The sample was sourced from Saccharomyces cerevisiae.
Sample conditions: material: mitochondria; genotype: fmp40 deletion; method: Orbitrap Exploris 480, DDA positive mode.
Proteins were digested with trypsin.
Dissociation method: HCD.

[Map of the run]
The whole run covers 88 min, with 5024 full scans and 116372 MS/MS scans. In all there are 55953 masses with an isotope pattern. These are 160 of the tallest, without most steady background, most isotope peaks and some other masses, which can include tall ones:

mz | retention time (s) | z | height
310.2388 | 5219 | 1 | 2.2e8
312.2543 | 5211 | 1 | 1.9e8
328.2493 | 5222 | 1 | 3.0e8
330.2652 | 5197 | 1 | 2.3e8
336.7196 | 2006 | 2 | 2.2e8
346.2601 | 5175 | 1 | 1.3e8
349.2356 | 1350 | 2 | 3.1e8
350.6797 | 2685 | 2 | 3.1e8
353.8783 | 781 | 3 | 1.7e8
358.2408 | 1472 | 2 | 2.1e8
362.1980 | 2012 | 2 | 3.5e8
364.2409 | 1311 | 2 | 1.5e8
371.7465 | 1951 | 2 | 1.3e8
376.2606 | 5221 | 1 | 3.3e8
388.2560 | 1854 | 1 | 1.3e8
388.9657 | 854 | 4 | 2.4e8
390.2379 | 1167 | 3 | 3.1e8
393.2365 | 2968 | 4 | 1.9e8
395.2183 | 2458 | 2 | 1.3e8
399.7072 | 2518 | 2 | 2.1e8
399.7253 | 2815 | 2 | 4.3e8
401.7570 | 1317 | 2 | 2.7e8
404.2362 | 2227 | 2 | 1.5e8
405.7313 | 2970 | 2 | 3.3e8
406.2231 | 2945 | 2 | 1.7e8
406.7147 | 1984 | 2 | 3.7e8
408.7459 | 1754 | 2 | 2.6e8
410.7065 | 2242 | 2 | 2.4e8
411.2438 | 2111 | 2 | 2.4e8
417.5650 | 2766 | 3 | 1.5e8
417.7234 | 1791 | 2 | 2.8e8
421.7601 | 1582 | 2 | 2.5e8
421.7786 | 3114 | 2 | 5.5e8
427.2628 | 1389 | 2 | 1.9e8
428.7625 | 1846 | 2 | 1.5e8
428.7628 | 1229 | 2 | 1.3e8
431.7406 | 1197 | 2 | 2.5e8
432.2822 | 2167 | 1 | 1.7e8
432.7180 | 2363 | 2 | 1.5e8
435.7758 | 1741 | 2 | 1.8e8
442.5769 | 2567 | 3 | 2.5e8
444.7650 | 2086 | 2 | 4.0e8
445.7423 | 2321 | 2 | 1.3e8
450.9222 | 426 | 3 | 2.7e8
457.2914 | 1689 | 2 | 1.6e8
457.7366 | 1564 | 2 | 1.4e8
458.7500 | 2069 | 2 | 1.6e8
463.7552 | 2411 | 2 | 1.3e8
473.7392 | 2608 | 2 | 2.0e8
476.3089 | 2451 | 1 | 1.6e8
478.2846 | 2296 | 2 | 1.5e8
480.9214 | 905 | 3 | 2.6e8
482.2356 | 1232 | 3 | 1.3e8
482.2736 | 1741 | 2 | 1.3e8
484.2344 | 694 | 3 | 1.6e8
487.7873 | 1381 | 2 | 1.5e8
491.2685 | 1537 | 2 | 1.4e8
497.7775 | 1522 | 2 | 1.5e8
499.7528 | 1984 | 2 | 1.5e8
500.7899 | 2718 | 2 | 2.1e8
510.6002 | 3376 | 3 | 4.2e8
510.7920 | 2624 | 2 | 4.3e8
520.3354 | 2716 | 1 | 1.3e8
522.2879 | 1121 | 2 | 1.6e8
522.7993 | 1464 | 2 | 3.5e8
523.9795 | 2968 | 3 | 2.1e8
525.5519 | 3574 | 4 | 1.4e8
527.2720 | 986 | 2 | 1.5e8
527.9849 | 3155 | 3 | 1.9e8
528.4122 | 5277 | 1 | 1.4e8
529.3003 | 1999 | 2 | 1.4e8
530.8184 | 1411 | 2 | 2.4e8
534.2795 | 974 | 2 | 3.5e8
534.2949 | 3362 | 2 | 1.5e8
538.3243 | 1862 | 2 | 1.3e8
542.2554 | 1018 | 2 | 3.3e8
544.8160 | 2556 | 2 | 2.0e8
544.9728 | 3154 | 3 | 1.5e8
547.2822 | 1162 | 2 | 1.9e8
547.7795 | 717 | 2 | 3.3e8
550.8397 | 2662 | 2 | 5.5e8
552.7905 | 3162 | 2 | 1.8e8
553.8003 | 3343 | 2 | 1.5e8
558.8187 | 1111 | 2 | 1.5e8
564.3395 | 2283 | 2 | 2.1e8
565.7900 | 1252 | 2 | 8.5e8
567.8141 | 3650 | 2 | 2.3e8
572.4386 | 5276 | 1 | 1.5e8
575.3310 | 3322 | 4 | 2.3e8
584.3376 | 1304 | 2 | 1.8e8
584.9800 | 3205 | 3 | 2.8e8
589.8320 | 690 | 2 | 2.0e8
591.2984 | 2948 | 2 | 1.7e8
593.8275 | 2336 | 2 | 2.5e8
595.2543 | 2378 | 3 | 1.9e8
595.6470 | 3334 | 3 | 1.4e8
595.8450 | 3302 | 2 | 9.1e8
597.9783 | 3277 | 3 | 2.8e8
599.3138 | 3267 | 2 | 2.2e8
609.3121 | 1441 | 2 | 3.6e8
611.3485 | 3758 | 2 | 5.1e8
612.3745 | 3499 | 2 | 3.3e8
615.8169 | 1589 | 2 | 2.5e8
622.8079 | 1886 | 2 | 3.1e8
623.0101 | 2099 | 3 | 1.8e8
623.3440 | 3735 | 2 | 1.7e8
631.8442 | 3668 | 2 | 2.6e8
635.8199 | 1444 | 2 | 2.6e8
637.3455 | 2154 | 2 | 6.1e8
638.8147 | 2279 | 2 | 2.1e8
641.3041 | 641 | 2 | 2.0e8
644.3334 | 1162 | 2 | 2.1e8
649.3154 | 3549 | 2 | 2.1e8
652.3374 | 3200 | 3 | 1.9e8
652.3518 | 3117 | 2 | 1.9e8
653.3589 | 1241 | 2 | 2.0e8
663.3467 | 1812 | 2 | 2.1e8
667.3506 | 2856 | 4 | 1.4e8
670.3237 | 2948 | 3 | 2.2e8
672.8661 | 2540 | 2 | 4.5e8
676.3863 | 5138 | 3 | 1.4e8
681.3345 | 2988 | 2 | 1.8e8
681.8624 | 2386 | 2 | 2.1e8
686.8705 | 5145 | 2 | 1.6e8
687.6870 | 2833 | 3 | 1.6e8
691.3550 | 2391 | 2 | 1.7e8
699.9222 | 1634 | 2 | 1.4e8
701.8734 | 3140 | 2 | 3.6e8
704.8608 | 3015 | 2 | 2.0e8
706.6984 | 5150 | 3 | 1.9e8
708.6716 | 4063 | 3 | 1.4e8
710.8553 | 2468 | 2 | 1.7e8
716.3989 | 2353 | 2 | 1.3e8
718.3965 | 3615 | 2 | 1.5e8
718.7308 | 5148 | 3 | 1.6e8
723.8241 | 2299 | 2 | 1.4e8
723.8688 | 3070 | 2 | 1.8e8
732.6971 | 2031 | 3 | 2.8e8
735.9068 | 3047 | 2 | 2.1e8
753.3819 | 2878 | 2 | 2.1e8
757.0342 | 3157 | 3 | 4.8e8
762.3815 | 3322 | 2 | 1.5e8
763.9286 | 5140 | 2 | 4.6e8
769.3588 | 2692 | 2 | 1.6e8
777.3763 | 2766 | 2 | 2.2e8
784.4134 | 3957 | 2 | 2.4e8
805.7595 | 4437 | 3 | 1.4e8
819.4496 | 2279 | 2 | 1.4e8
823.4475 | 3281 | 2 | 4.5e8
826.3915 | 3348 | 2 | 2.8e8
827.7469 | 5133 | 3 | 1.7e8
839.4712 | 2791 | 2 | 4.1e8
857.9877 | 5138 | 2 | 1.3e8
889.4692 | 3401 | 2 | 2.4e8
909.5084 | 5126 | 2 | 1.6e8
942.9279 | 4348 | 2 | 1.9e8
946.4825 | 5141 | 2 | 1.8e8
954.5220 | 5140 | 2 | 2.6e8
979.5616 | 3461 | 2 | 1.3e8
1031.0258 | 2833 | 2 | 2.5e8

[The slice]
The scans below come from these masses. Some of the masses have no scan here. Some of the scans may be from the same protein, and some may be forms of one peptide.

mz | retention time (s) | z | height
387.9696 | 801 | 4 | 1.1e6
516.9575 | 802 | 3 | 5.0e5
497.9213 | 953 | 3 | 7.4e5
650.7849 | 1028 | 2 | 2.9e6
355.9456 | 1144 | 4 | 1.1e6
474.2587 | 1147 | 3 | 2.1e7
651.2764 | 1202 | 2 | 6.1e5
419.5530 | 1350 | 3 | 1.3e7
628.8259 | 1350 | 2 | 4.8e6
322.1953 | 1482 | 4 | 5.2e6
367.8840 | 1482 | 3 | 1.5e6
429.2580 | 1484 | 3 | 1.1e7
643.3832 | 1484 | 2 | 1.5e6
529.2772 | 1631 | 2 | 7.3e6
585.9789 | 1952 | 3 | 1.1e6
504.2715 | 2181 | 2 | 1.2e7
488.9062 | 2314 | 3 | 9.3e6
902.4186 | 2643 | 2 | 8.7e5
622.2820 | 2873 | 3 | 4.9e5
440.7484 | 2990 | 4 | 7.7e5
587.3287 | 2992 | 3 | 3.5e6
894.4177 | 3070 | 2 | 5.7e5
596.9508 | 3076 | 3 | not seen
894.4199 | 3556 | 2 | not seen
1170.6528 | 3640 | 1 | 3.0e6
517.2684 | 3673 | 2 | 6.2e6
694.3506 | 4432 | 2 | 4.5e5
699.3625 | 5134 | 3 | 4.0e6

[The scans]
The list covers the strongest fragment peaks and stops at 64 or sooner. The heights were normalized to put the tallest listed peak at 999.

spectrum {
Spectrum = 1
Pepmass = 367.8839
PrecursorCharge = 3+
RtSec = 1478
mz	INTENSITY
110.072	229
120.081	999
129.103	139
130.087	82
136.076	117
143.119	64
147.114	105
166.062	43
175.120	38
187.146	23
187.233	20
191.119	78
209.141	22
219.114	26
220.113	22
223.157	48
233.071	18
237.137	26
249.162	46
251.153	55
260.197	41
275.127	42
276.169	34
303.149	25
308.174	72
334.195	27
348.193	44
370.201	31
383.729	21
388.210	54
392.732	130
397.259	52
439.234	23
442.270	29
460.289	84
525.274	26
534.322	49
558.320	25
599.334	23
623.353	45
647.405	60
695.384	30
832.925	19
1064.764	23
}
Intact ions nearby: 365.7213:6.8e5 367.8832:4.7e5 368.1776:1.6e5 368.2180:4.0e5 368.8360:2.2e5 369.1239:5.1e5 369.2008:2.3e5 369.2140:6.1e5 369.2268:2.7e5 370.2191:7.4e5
Plausible peptides:
1. FAVHLHHLK	very high, 99%
Peak assignments: immonium H (110.072), immonium F (120.081), y1-H2O (129.103), y1-NH3 (130.087), y1 (147.114), a2 (191.119), VH-CO internal (209.141), b2 (219.114), HL-CO internal (223.157), VH internal (237.137), HL internal (251.153), y2 (260.197), HH internal (275.127), AVH internal (308.174), HLH internal (388.210), y6^2 (392.732), y3 (397.259), y7^2 (442.270), HLHH internal (525.274), y4 (534.322), y5 (647.405)

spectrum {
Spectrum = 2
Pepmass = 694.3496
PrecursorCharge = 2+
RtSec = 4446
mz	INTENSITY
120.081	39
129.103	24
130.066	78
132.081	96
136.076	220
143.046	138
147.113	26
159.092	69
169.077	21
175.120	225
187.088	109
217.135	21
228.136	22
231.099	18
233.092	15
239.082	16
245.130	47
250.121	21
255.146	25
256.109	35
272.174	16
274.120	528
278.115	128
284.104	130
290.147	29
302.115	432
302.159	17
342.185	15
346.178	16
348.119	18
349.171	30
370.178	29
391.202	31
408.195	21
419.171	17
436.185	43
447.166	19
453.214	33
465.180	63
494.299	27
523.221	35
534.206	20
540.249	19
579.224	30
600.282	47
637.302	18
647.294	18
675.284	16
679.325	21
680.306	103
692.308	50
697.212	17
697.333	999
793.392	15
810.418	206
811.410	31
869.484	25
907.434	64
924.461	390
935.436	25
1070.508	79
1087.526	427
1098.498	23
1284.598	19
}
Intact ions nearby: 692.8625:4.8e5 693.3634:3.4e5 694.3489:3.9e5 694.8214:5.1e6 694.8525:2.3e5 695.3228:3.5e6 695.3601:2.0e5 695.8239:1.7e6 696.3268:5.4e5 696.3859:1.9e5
Plausible peptides:
1. EEIM(ox)EFVSFLK	high, 90%
Peak assignments: immonium F (120.081), y1-H2O (129.103), y1 (147.113), a2 (231.099), y4 (494.299), y7 (869.484)
Probable second peptide in the scan: DWYNLPFYDR [z=2] - y1 (175.120), y2 (290.147), b2 (302.115), b3 (465.180), y4 (600.282), b5 (692.308), y5 (697.333), y6 (810.418), y7 (924.461), y8 (1087.526)

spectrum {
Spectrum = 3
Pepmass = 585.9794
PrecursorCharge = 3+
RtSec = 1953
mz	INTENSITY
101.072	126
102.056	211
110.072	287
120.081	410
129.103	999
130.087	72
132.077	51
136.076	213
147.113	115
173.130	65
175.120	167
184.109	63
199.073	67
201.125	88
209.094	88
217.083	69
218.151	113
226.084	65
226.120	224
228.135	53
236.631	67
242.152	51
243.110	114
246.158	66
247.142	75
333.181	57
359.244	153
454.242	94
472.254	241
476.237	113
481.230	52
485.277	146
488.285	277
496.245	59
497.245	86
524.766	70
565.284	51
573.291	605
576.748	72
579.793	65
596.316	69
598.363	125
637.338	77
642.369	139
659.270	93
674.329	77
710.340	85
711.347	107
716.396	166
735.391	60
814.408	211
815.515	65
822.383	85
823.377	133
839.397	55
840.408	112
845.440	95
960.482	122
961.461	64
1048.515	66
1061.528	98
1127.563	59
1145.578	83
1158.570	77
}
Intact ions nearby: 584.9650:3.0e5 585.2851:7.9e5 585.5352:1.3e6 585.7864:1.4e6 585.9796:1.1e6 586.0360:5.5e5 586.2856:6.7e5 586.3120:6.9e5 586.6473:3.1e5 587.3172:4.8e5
Plausible peptides:
1. LNKEIPTDEEVEAIR	very high, 99%
Peak assignments: immonium E (102.056), y1 (175.120), b2 (228.135), y3 (359.244), b4 (485.277), y4 (488.285), y10^2 (579.793), b5 (598.363), y6 (716.396), y7 (845.440), y8 (960.482), y9 (1061.528), y10 (1158.570)

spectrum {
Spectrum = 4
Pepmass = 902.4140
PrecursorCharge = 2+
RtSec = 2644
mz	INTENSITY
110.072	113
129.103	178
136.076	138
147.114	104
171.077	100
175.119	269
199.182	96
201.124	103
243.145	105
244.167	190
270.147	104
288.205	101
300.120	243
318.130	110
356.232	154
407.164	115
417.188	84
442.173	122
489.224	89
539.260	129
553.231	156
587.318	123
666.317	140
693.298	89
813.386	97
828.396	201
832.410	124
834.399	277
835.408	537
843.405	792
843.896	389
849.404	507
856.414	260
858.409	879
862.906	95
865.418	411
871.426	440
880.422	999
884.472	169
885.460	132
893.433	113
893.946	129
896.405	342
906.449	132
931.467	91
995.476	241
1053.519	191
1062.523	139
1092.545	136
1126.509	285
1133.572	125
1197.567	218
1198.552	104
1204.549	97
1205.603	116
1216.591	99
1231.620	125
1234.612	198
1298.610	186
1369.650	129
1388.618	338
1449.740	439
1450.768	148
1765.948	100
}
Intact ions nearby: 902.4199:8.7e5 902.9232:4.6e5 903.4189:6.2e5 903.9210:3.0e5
Plausible peptides:
1. VTSM(ox)ATAMVTELGM(ox)SDK	very high, 99%
Peak assignments: y1-H2O (129.103), y1 (147.114), b2 (201.124), b3-H2O (270.147), b4-H2O (417.188), y5 (553.231), y6 (666.317), y8-CH4SO (832.410), y8 (896.405), y9 (995.476), y10-CH4SO (1062.523), y10 (1126.509), y11 (1197.567), y12-CH4SO (1234.612), y12 (1298.610), y13 (1369.650)

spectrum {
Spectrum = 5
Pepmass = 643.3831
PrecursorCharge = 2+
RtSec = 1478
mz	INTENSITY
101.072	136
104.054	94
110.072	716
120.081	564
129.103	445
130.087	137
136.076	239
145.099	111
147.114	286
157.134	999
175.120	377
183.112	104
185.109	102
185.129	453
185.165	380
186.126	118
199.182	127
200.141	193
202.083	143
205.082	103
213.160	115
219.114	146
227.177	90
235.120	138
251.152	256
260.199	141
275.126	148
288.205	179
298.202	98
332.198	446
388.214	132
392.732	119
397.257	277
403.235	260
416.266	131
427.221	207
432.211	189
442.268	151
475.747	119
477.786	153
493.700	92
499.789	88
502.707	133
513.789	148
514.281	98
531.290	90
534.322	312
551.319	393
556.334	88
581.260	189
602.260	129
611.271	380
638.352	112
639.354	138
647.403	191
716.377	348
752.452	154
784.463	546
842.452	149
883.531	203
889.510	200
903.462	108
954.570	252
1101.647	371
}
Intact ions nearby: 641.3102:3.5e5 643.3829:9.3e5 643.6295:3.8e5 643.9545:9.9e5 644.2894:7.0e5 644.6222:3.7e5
Against scan 1, the neutral mass is about 184.12 Da heavier. The two peak together, so the shorter may have broken off the longer in the ion source. The peaks in common include scan 1's y1, y2, y3, y4, y5, y6^2 and y7^2. Shifted by that mass: that scan's b2 to 403.235 (b4 here).
Plausible peptides:
1. AIFAVHLHHLK	very high, 99%
Peak assignments: immonium H (110.072), immonium F (120.081), y1-H2O (129.103), y1-NH3 (130.087), y1 (147.114), a2 (157.134), b2 (185.129), FA internal (219.114), HL internal (251.152), y2 (260.199), HH internal (275.126), b3 (332.198), HLH internal (388.214), y6^2 (392.732), y3 (397.257), b4 (403.235), y7^2 (442.268), y8^2 (477.786), b9^2 (513.789), y4 (534.322), y9^2 (551.319), y5 (647.403), b7 (752.452), y6 (784.463), y7 (883.531), b8 (889.510), y8 (954.570), y9 (1101.647)

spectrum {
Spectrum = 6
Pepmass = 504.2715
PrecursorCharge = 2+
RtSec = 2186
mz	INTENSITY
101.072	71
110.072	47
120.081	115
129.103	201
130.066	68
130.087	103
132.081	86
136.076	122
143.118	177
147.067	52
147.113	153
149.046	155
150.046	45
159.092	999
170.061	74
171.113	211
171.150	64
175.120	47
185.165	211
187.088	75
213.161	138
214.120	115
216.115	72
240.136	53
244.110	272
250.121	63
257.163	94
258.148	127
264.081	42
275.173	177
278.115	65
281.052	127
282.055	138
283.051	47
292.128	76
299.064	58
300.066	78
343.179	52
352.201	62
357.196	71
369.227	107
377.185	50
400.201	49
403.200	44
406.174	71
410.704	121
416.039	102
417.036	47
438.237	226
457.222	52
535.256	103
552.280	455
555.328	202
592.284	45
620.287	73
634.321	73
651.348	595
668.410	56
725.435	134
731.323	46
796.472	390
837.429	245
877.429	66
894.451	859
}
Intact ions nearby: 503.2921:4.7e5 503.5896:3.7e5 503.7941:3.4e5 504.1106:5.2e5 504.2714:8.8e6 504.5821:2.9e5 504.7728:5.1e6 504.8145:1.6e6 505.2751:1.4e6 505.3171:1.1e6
Plausible peptides:
1. IGWVNYQK	very high, 99%
Peak assignments: immonium Q (101.072), y1-H2O (129.103), y1-NH3 (130.087), immonium Y (136.076), a2 (143.118), y1 (147.113), immonium W (159.092), b2 (171.113), VN internal (214.120), GW-CO internal (216.115), GW internal (244.110), NY-CO internal (250.121), y2-H2O (257.163), y2-NH3 (258.148), y2 (275.173), NY internal (278.115), YQ internal (292.128), GWV internal (343.179), b3 (357.196), VNY internal (377.185), WVN internal (400.201), NYQ internal (406.174), y6-NH3^2 (410.704), y3 (438.237), GWVN internal (457.222), y4-NH3 (535.256), y4 (552.280), y5-NH3 (634.321), y5 (651.348), y6 (837.429), y7-NH3 (877.429), y7 (894.451)
Probable second peptide in the scan: VLAGISVPPR [z=2] - y1 (175.120), b2 (213.161), y3 (369.227), y5 (555.328), y6 (668.410), y7 (725.435), y8 (796.472)

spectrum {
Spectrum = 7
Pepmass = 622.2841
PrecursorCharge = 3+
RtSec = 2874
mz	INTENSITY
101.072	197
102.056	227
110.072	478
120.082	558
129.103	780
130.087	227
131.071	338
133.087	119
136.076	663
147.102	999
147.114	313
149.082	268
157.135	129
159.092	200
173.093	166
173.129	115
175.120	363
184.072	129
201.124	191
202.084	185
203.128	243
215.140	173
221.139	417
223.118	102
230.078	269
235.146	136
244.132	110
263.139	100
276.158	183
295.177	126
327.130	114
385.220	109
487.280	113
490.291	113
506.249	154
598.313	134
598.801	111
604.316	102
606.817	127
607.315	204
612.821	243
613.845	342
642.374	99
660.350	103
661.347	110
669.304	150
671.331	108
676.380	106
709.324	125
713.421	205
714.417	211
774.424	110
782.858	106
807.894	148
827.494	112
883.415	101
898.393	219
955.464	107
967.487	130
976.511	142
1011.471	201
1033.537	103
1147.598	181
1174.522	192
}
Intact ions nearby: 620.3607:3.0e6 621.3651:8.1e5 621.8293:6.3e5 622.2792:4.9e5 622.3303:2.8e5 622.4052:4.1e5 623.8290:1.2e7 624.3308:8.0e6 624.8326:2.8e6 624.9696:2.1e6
Plausible peptides:
1. NDAFDKYLNDYETEK	very high, 99%
Peak assignments: immonium E (102.056), immonium F (120.082), y1-H2O (129.103), y1-NH3 (130.087), immonium Y (136.076), y1 (147.114), a2 (202.084), b2 (230.078), y2 (276.158), y4 (506.249), y5 (669.304), y11^2 (709.324), y12^2 (782.858), y7 (898.393), y8 (1011.471), y9 (1174.522)

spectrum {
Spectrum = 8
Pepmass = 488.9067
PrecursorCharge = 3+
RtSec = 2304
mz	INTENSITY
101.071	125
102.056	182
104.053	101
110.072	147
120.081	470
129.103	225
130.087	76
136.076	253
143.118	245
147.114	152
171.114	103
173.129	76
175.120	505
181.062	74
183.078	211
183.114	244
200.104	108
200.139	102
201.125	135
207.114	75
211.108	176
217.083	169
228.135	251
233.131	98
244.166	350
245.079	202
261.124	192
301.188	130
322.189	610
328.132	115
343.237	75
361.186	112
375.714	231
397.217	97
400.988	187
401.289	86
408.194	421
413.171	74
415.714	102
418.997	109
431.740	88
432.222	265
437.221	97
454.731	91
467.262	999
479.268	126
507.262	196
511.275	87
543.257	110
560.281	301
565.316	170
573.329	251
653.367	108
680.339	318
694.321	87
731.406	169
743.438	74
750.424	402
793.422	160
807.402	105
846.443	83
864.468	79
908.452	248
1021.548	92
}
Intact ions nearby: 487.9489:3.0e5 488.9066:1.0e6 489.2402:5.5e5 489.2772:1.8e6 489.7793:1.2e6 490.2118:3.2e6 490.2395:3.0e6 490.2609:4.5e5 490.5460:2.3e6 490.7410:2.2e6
Plausible peptides:
1. AQDELDIDKDFR	very high, 99%
Peak assignments: immonium Q (101.071), immonium E (102.056), immonium F (120.081), y1 (175.120), b2-NH3 (183.078), b2 (200.104), y2 (322.189), y6^2 (397.217), y3 (437.221), y7^2 (454.731), y8^2 (511.275), y4 (565.316), y5 (680.339), y6 (793.422), y7 (908.452), y8 (1021.548)

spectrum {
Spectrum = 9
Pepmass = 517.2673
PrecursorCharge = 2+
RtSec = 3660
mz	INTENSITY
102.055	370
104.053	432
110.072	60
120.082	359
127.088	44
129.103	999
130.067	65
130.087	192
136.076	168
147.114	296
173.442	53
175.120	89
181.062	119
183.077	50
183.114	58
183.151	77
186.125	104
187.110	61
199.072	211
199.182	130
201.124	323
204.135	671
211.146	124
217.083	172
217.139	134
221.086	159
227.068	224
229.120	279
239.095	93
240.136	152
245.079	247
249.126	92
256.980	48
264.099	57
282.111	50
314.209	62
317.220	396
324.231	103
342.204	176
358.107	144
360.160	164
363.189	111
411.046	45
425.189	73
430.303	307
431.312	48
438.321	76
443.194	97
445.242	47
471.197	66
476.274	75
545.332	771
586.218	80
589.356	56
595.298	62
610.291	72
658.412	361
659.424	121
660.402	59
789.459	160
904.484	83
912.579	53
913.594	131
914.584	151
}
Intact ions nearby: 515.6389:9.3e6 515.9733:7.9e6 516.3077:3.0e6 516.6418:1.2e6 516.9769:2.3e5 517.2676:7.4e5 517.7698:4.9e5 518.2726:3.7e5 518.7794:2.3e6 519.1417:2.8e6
Plausible peptides:
1. EDMIDLLGK	very high, 99%
Peak assignments: a1 (102.055), immonium M (104.053), y1-H2O (129.103), y1-NH3 (130.087), y1 (147.114), y2-H2O (186.125), y2-NH3 (187.110), ID-CO internal (201.124), y2 (204.135), a2 (217.083), b2-H2O (227.068), ID internal (229.120), b2 (245.079), y3 (317.220), IDL internal (342.204), b3-H2O (358.107), DMI internal (360.160), y4 (430.303), b4-H2O (471.197), y5 (545.332), b5-H2O (586.218), y6 (658.412), y7 (789.459), y8 (904.484)

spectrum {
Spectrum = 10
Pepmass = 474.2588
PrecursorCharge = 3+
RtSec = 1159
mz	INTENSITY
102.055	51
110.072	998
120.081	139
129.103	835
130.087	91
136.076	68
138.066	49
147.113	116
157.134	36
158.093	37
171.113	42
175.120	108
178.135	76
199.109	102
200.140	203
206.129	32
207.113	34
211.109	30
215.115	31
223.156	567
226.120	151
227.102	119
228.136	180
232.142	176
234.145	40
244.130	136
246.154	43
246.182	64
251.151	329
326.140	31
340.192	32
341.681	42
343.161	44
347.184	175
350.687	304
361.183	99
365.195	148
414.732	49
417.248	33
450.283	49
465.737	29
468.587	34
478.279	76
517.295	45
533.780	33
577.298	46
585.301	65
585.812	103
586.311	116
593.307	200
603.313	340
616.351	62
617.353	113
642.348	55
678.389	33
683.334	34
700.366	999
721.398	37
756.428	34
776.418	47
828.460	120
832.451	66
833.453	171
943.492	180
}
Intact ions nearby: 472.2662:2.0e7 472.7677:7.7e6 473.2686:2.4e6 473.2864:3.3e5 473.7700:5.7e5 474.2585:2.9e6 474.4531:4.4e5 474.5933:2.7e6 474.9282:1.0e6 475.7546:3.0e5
Plausible peptides:
1. HINIDKPELEGR	very high, 99%
Peak assignments: immonium E (102.055), immonium H (110.072), y1-NH3 (158.093), y1 (175.120), PE-CO internal (199.109), IN-CO internal (200.140), y2-NH3 (215.115), a2 (223.156), PE internal (227.102), IN internal (228.136), y2 (232.142), DK internal (244.130), b2 (251.151), y6-H2O^2 (341.681), NID internal (343.161), b3-H2O (347.184), y6^2 (350.687), y3 (361.183), b3 (365.195), y7^2 (414.732), a4 (450.283), b8-NH3^2 (465.737), prec-NH3^3 (468.587), b4 (478.279), y10-NH3^2 (577.298), y5-H2O (585.301), y10^2 (585.812), b10-H2O^2 (586.311), b5 (593.307), y5 (603.313), y11^2 (642.348), y6-NH3 (683.334), y6 (700.366), b6 (721.398), y7 (828.460), y8 (943.492)

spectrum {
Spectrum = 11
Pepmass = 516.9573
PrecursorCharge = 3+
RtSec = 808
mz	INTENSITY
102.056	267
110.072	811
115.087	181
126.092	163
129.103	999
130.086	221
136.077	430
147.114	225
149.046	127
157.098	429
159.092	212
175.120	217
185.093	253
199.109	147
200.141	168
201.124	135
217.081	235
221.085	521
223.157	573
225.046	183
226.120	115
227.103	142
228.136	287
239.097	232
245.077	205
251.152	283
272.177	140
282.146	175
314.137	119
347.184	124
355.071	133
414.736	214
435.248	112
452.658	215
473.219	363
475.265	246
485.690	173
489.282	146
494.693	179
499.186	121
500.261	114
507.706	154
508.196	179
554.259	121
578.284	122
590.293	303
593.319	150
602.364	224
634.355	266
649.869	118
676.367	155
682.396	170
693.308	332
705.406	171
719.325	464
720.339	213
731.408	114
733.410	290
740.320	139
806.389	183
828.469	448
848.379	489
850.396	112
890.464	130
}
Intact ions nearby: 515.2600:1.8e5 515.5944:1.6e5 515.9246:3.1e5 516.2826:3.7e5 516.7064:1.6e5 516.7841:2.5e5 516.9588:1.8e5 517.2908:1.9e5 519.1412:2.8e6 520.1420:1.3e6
Against scan 10, the neutral mass is about 128.10 Da heavier. The peaks in common include scan 10's b2. Shifted by that mass, divided by the ion's charge: scan 10's y3 to 489.282 (y4 here), y5 to 731.408 (y6 here), y6 to 828.469 (y7 here), y6^2 to 414.736 (y7^2 here), y10^2 to 649.869 (y11^2 here).
Plausible peptides:
1. HINIDKPELEGRK	very high, 99%
Peak assignments: immonium E (102.056), immonium H (110.072), y1-H2O (129.103), y1-NH3 (130.086), y1 (147.114), a2 (223.157), b2 (251.152), b3-H2O (347.184), y7^2 (414.736), y4 (489.282), y5 (602.364), y11^2 (649.869), y6 (731.408), y7 (828.469)

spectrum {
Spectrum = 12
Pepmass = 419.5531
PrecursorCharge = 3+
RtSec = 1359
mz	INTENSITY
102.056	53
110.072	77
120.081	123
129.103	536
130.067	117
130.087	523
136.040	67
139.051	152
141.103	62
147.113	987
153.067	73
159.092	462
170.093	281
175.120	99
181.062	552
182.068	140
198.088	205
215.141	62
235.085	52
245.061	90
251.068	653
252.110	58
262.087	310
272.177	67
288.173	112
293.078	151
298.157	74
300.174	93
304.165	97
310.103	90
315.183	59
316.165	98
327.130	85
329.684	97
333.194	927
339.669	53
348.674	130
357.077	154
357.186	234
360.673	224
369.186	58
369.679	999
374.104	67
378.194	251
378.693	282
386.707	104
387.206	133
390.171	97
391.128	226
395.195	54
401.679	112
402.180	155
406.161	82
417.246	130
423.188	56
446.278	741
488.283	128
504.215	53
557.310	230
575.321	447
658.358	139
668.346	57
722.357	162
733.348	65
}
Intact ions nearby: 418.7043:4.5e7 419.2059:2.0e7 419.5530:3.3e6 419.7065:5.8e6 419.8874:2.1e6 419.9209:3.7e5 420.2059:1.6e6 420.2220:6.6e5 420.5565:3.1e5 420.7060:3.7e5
Plausible peptides:
1. LNHFEQAIER	high, 90%
Peak assignments: immonium E (102.056), immonium H (110.072), immonium F (120.081), y1 (175.120), y7^3 (298.157), y2 (304.165), y3 (417.246), y4 (488.283)

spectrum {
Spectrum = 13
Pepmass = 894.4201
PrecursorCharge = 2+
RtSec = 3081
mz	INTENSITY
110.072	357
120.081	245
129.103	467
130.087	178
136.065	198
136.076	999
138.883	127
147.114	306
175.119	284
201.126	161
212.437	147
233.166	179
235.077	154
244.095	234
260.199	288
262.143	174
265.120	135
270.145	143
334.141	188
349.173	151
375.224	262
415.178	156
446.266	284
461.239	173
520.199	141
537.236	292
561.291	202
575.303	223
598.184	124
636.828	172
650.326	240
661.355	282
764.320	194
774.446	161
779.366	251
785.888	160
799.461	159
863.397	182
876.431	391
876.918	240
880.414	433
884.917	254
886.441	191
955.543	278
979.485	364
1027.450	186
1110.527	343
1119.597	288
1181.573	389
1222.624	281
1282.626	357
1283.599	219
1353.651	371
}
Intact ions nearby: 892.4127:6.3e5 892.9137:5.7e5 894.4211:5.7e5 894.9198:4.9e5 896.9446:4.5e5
Relative to scan 4, the neutral mass is about 15.99 Da lighter. Recurring here: scan 4's b2 and y1. Shifted by that mass: scan 4's y5 to 537.236, y6 to 650.326, y8 to 880.414, y9 to 979.485, y10 to 1110.527.
Plausible peptides:
1. VTSM(ox)ATAMVTELGMSDK	very high, 99%
Peak assignments: y1-H2O (129.103), y1-NH3 (130.087), y1 (147.114), b2 (201.126), y2 (262.143), b3-H2O (270.145), y3 (349.173), y5 (537.236), y6 (650.326), y7 (779.366), y8-NH3 (863.397), y8 (880.414), y9 (979.485), y10 (1110.527), y11 (1181.573), y12 (1282.626), y13 (1353.651)

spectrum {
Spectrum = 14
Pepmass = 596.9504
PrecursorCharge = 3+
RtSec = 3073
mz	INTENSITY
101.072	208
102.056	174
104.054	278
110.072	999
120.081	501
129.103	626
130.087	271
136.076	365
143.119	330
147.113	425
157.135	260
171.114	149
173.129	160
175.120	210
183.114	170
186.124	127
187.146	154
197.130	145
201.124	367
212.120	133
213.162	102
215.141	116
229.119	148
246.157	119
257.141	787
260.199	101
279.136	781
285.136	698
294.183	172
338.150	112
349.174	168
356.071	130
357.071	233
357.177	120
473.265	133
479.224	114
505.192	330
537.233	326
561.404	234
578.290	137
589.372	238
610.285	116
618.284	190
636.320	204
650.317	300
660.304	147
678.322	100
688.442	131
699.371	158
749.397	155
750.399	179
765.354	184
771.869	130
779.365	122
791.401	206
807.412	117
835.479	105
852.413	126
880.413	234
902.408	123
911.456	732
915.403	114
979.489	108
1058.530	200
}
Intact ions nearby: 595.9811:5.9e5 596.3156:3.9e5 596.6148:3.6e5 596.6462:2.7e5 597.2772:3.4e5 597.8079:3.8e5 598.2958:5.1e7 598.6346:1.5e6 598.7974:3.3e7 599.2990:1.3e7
Plausible peptides:
1. VTSM(ox)ATAMVTELGMSDK at M+1	high, 95%
Peak assignments: immonium E (102.056), immonium M (104.054), y1-H2O (129.103), y1-NH3 (130.087), y1 (147.113), a2 (173.129), b2-H2O (183.114), b2 (201.124), y3 (349.174), y5 (537.233), y6 (650.317), b7-H2O (660.304), b7 (678.322), y7 (779.365), y8 (880.413), y9 (979.489)

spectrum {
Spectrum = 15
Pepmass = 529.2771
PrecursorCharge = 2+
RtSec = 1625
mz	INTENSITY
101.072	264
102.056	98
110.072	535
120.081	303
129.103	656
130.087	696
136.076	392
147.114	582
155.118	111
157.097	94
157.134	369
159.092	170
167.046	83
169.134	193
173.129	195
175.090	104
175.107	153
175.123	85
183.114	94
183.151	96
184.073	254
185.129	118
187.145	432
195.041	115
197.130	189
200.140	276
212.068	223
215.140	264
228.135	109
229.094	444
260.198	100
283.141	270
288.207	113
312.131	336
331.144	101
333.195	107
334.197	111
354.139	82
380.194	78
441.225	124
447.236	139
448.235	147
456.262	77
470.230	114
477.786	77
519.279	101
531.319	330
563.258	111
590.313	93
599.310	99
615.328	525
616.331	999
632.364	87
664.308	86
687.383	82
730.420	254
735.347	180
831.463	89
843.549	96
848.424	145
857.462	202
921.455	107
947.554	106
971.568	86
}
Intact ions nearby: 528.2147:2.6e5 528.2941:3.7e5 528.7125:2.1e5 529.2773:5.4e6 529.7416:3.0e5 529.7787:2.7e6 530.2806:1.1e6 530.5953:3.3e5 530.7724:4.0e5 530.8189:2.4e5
Plausible peptides:
1. NNTIPANWK	very high, 99%
Peak assignments: y1-H2O (129.103), y1-NH3 (130.087), y1 (147.114), immonium W (159.092), b2-NH3 (212.068), b2 (229.094), PAN internal (283.141), b3-H2O (312.131), y2 (333.195), y3 (447.236), y5 (615.328)

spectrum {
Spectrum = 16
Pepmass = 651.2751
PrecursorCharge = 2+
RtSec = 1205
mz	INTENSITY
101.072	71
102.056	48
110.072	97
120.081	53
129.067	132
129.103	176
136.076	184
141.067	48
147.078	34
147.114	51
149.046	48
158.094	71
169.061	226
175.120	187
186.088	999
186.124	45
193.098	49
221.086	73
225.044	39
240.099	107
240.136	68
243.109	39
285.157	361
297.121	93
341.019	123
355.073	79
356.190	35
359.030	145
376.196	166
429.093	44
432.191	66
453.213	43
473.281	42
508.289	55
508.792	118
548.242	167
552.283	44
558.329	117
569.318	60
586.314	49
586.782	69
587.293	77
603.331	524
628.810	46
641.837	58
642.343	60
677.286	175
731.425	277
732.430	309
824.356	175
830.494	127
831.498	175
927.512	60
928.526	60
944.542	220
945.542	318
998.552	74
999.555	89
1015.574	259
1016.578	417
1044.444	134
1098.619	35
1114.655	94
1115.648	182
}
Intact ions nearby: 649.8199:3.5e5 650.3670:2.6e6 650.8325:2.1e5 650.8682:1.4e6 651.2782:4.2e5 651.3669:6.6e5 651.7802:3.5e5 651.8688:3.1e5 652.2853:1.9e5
Plausible peptides:
1. EQGYFEGN(deam)NSR	high, 95%
Peak assignments: immonium Q (101.072), a1 (102.056), immonium F (120.081), immonium Y (136.076), y1-NH3 (158.094), y1 (175.120), b2-H2O (240.099), b3-H2O (297.121), y3 (376.196), y5 (548.242), y6 (677.286), y7 (824.356), y9 (1044.444)

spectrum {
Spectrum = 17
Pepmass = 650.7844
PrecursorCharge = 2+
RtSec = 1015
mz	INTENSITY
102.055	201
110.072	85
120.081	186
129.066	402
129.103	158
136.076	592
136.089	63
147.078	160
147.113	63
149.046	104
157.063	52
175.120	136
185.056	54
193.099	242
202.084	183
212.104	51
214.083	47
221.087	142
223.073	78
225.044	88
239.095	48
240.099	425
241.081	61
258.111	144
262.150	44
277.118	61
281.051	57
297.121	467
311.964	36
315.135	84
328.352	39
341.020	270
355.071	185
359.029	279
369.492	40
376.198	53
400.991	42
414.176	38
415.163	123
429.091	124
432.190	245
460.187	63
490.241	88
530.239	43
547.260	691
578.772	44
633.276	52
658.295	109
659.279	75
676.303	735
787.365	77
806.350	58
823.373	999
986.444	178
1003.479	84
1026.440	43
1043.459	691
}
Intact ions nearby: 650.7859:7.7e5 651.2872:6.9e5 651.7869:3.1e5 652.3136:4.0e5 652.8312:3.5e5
Relative to scan 16, the neutral mass is about 0.98 Da lighter. Recurring here: scan 16's y1 and y3. Moved by the same mass: scan 16's y5 to 547.260, y6 to 676.303, y7 to 823.373, y9 to 1043.459.
Plausible peptides:
1. EQGYFEGNNSR	very high, 99%
Peak assignments: a1 (102.055), immonium F (120.081), immonium Y (136.076), y1 (175.120), NS internal (202.084), b2-H2O (240.099), b2-NH3 (241.081), b2 (258.111), y2 (262.150), FE internal (277.118), b3-H2O (297.121), b3 (315.135), y3 (376.198), b4-H2O (460.187), y4 (490.241), y5-NH3 (530.239), y5 (547.260), y6-H2O (658.295), y6-NH3 (659.279), y6 (676.303), y7-NH3 (806.350), y7 (823.373), y8 (986.444), y9-NH3 (1026.440), y9 (1043.459)

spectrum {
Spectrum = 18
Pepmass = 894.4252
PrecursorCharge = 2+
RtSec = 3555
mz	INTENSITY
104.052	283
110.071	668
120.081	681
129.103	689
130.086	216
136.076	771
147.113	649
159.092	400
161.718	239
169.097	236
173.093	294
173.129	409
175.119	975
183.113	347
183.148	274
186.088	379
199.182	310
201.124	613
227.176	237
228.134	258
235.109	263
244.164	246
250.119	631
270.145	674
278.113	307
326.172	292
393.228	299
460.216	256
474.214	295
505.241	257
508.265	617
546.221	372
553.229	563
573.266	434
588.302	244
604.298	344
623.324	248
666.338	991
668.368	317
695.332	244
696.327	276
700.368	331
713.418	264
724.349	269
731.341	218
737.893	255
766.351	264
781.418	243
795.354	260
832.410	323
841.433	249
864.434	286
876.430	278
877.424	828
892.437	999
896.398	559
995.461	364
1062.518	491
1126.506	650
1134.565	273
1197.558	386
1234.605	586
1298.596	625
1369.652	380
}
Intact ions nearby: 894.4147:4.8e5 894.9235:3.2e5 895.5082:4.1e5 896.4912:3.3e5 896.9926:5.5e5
Relative to scan 4, this peptide measures about 15.98 Da lighter. The peaks in common include scan 4's y1, y5, y8, y9, y10, y11, y12 and y13.
Plausible peptides:
1. VTSMATAMVTELGM(ox)SDK	high, 90%
Peak assignments: immonium M (104.052), y1-H2O (129.103), y1-NH3 (130.086), y1 (147.113), a2 (173.129), b2-H2O (183.113), b2 (201.124), b3-H2O (270.145), y5 (553.229), b6-H2O (573.266), y7 (795.354), y8-CH4SO (832.410), a9 (864.434), b9 (892.437), y8 (896.398), y9 (995.461), y10-CH4SO (1062.518), y10 (1126.506), y11 (1197.558), y12-CH4SO (1234.605), y12 (1298.596), y13 (1369.652)

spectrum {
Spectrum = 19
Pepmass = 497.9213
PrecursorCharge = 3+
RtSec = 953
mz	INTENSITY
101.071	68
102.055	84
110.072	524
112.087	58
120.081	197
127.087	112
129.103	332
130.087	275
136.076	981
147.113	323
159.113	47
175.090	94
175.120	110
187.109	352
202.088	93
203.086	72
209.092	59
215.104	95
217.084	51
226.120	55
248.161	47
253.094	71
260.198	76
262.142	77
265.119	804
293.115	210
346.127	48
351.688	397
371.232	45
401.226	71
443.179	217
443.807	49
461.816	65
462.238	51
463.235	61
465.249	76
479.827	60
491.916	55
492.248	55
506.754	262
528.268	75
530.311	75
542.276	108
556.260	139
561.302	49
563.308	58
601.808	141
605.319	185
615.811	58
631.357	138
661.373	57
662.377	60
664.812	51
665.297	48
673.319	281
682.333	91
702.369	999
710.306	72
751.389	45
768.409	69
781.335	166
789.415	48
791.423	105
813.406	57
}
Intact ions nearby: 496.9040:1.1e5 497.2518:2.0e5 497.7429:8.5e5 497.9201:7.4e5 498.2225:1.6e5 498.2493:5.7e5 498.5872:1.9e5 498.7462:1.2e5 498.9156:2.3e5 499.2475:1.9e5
Plausible peptides:
1. RPFPERNDAFDK	high, 90%
Peak assignments: immonium E (102.055), immonium R-NH3 (112.087), immonium F (120.081), y1-H2O (129.103), y1-NH3 (130.087), y1 (147.113), y2 (262.142), b3 (401.226), y4-H2O (462.238), prec-H2O^3 (491.916), prec-NH3^3 (492.248), b8^2 (506.754), b9^2 (542.276), b10^2 (615.811), b11-NH3^2 (664.812), b11^2 (673.319)

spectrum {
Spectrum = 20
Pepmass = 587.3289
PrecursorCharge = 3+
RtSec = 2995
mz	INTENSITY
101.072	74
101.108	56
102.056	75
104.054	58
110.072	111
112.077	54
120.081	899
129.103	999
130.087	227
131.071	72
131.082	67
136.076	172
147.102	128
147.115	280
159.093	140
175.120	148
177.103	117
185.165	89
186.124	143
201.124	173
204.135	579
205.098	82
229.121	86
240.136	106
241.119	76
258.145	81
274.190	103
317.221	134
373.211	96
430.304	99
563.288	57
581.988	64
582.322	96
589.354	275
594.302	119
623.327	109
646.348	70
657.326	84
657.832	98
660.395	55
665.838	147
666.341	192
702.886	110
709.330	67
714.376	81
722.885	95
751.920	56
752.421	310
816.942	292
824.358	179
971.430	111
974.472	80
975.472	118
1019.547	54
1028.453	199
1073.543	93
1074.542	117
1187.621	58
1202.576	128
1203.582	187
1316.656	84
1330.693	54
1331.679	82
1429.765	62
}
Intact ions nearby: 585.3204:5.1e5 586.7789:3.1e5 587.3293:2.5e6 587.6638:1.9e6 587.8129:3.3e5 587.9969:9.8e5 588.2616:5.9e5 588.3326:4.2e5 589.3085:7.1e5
Compared with scan 9, the neutral mass is about 726.44 Da heavier. Shared peaks include scan 9's y1, y2, y3 and y4.
Plausible peptides:
1. KEVLTREDMIDLLGK	high, 90%
Peak assignments: a1 (101.108), immonium E (102.056), immonium M (104.054), y1-H2O (129.103), y1-NH3 (130.087), y1 (147.115), y2-H2O (186.124), y2 (204.135), b2-H2O (240.136), b2-NH3 (241.119), b2 (258.145), y3 (317.221), y4 (430.304), b11-NH3^2 (657.326), b11-NH3^2 13C (657.832), b11^2 (665.838), b11^2 13C (666.341), y13^2 (751.920), b11 (1330.693)

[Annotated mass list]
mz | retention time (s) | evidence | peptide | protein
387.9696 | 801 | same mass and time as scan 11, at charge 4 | HINIDKPELEGRK | YTA12
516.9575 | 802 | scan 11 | HINIDKPELEGRK | YTA12
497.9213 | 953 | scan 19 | RPFPERNDAFDK | YTA12
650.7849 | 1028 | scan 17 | EQGYFEGNNSR | YTA12
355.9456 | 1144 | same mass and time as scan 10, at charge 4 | HINIDKPELEGR | YTA12
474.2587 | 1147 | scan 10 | HINIDKPELEGR | YTA12
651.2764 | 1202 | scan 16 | EQGYFEGN(deam)NSR | YTA12
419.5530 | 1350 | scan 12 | LNHFEQAIER | YTA12
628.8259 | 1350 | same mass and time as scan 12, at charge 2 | LNHFEQAIER | YTA12
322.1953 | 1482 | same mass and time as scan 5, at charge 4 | AIFAVHLHHLK | YTA12
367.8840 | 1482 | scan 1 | FAVHLHHLK | YTA12
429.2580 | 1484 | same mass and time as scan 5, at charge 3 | AIFAVHLHHLK | YTA12
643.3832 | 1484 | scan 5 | AIFAVHLHHLK | YTA12
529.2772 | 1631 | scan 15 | NNTIPANWK | YTA12
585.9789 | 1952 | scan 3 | LNKEIPTDEEVEAIR | YTA12
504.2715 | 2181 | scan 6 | IGWVNYQK | YTA12
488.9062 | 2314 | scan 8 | AQDELDIDKDFR | YTA12
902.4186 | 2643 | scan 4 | VTSM(ox)ATAMVTELGM(ox)SDK | YTA12
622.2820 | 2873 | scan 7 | NDAFDKYLNDYETEK | YTA12
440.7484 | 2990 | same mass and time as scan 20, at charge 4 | KEVLTREDMIDLLGK | YTA12
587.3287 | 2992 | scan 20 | KEVLTREDMIDLLGK | YTA12
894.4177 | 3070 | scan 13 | VTSM(ox)ATAMVTELGMSDK | YTA12
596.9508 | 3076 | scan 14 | VTSM(ox)ATAMVTELGMSDK at M+1 | YTA12
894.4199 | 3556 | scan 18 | VTSMATAMVTELGM(ox)SDK | YTA12
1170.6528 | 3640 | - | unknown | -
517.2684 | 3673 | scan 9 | EDMIDLLGK | YTA12
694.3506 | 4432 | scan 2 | EEIM(ox)EFVSFLK | YTA12
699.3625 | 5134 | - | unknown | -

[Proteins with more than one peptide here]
- Scans 1, 2, 3, 4, 5, 6, 7, 8, 9, 10, 11, 12, 13, 14, 15, 16, 17, 18, 19 and 20: 16 peptides of Mitochondrial inner membrane m-AAA protease component YTA12 (YTA12, P40341). These scans cover residues 60-74, 86-94, 142-152, 269-280, 358-368, 513-536, 581-590, 693-717 and 771-806 of its 825 residues.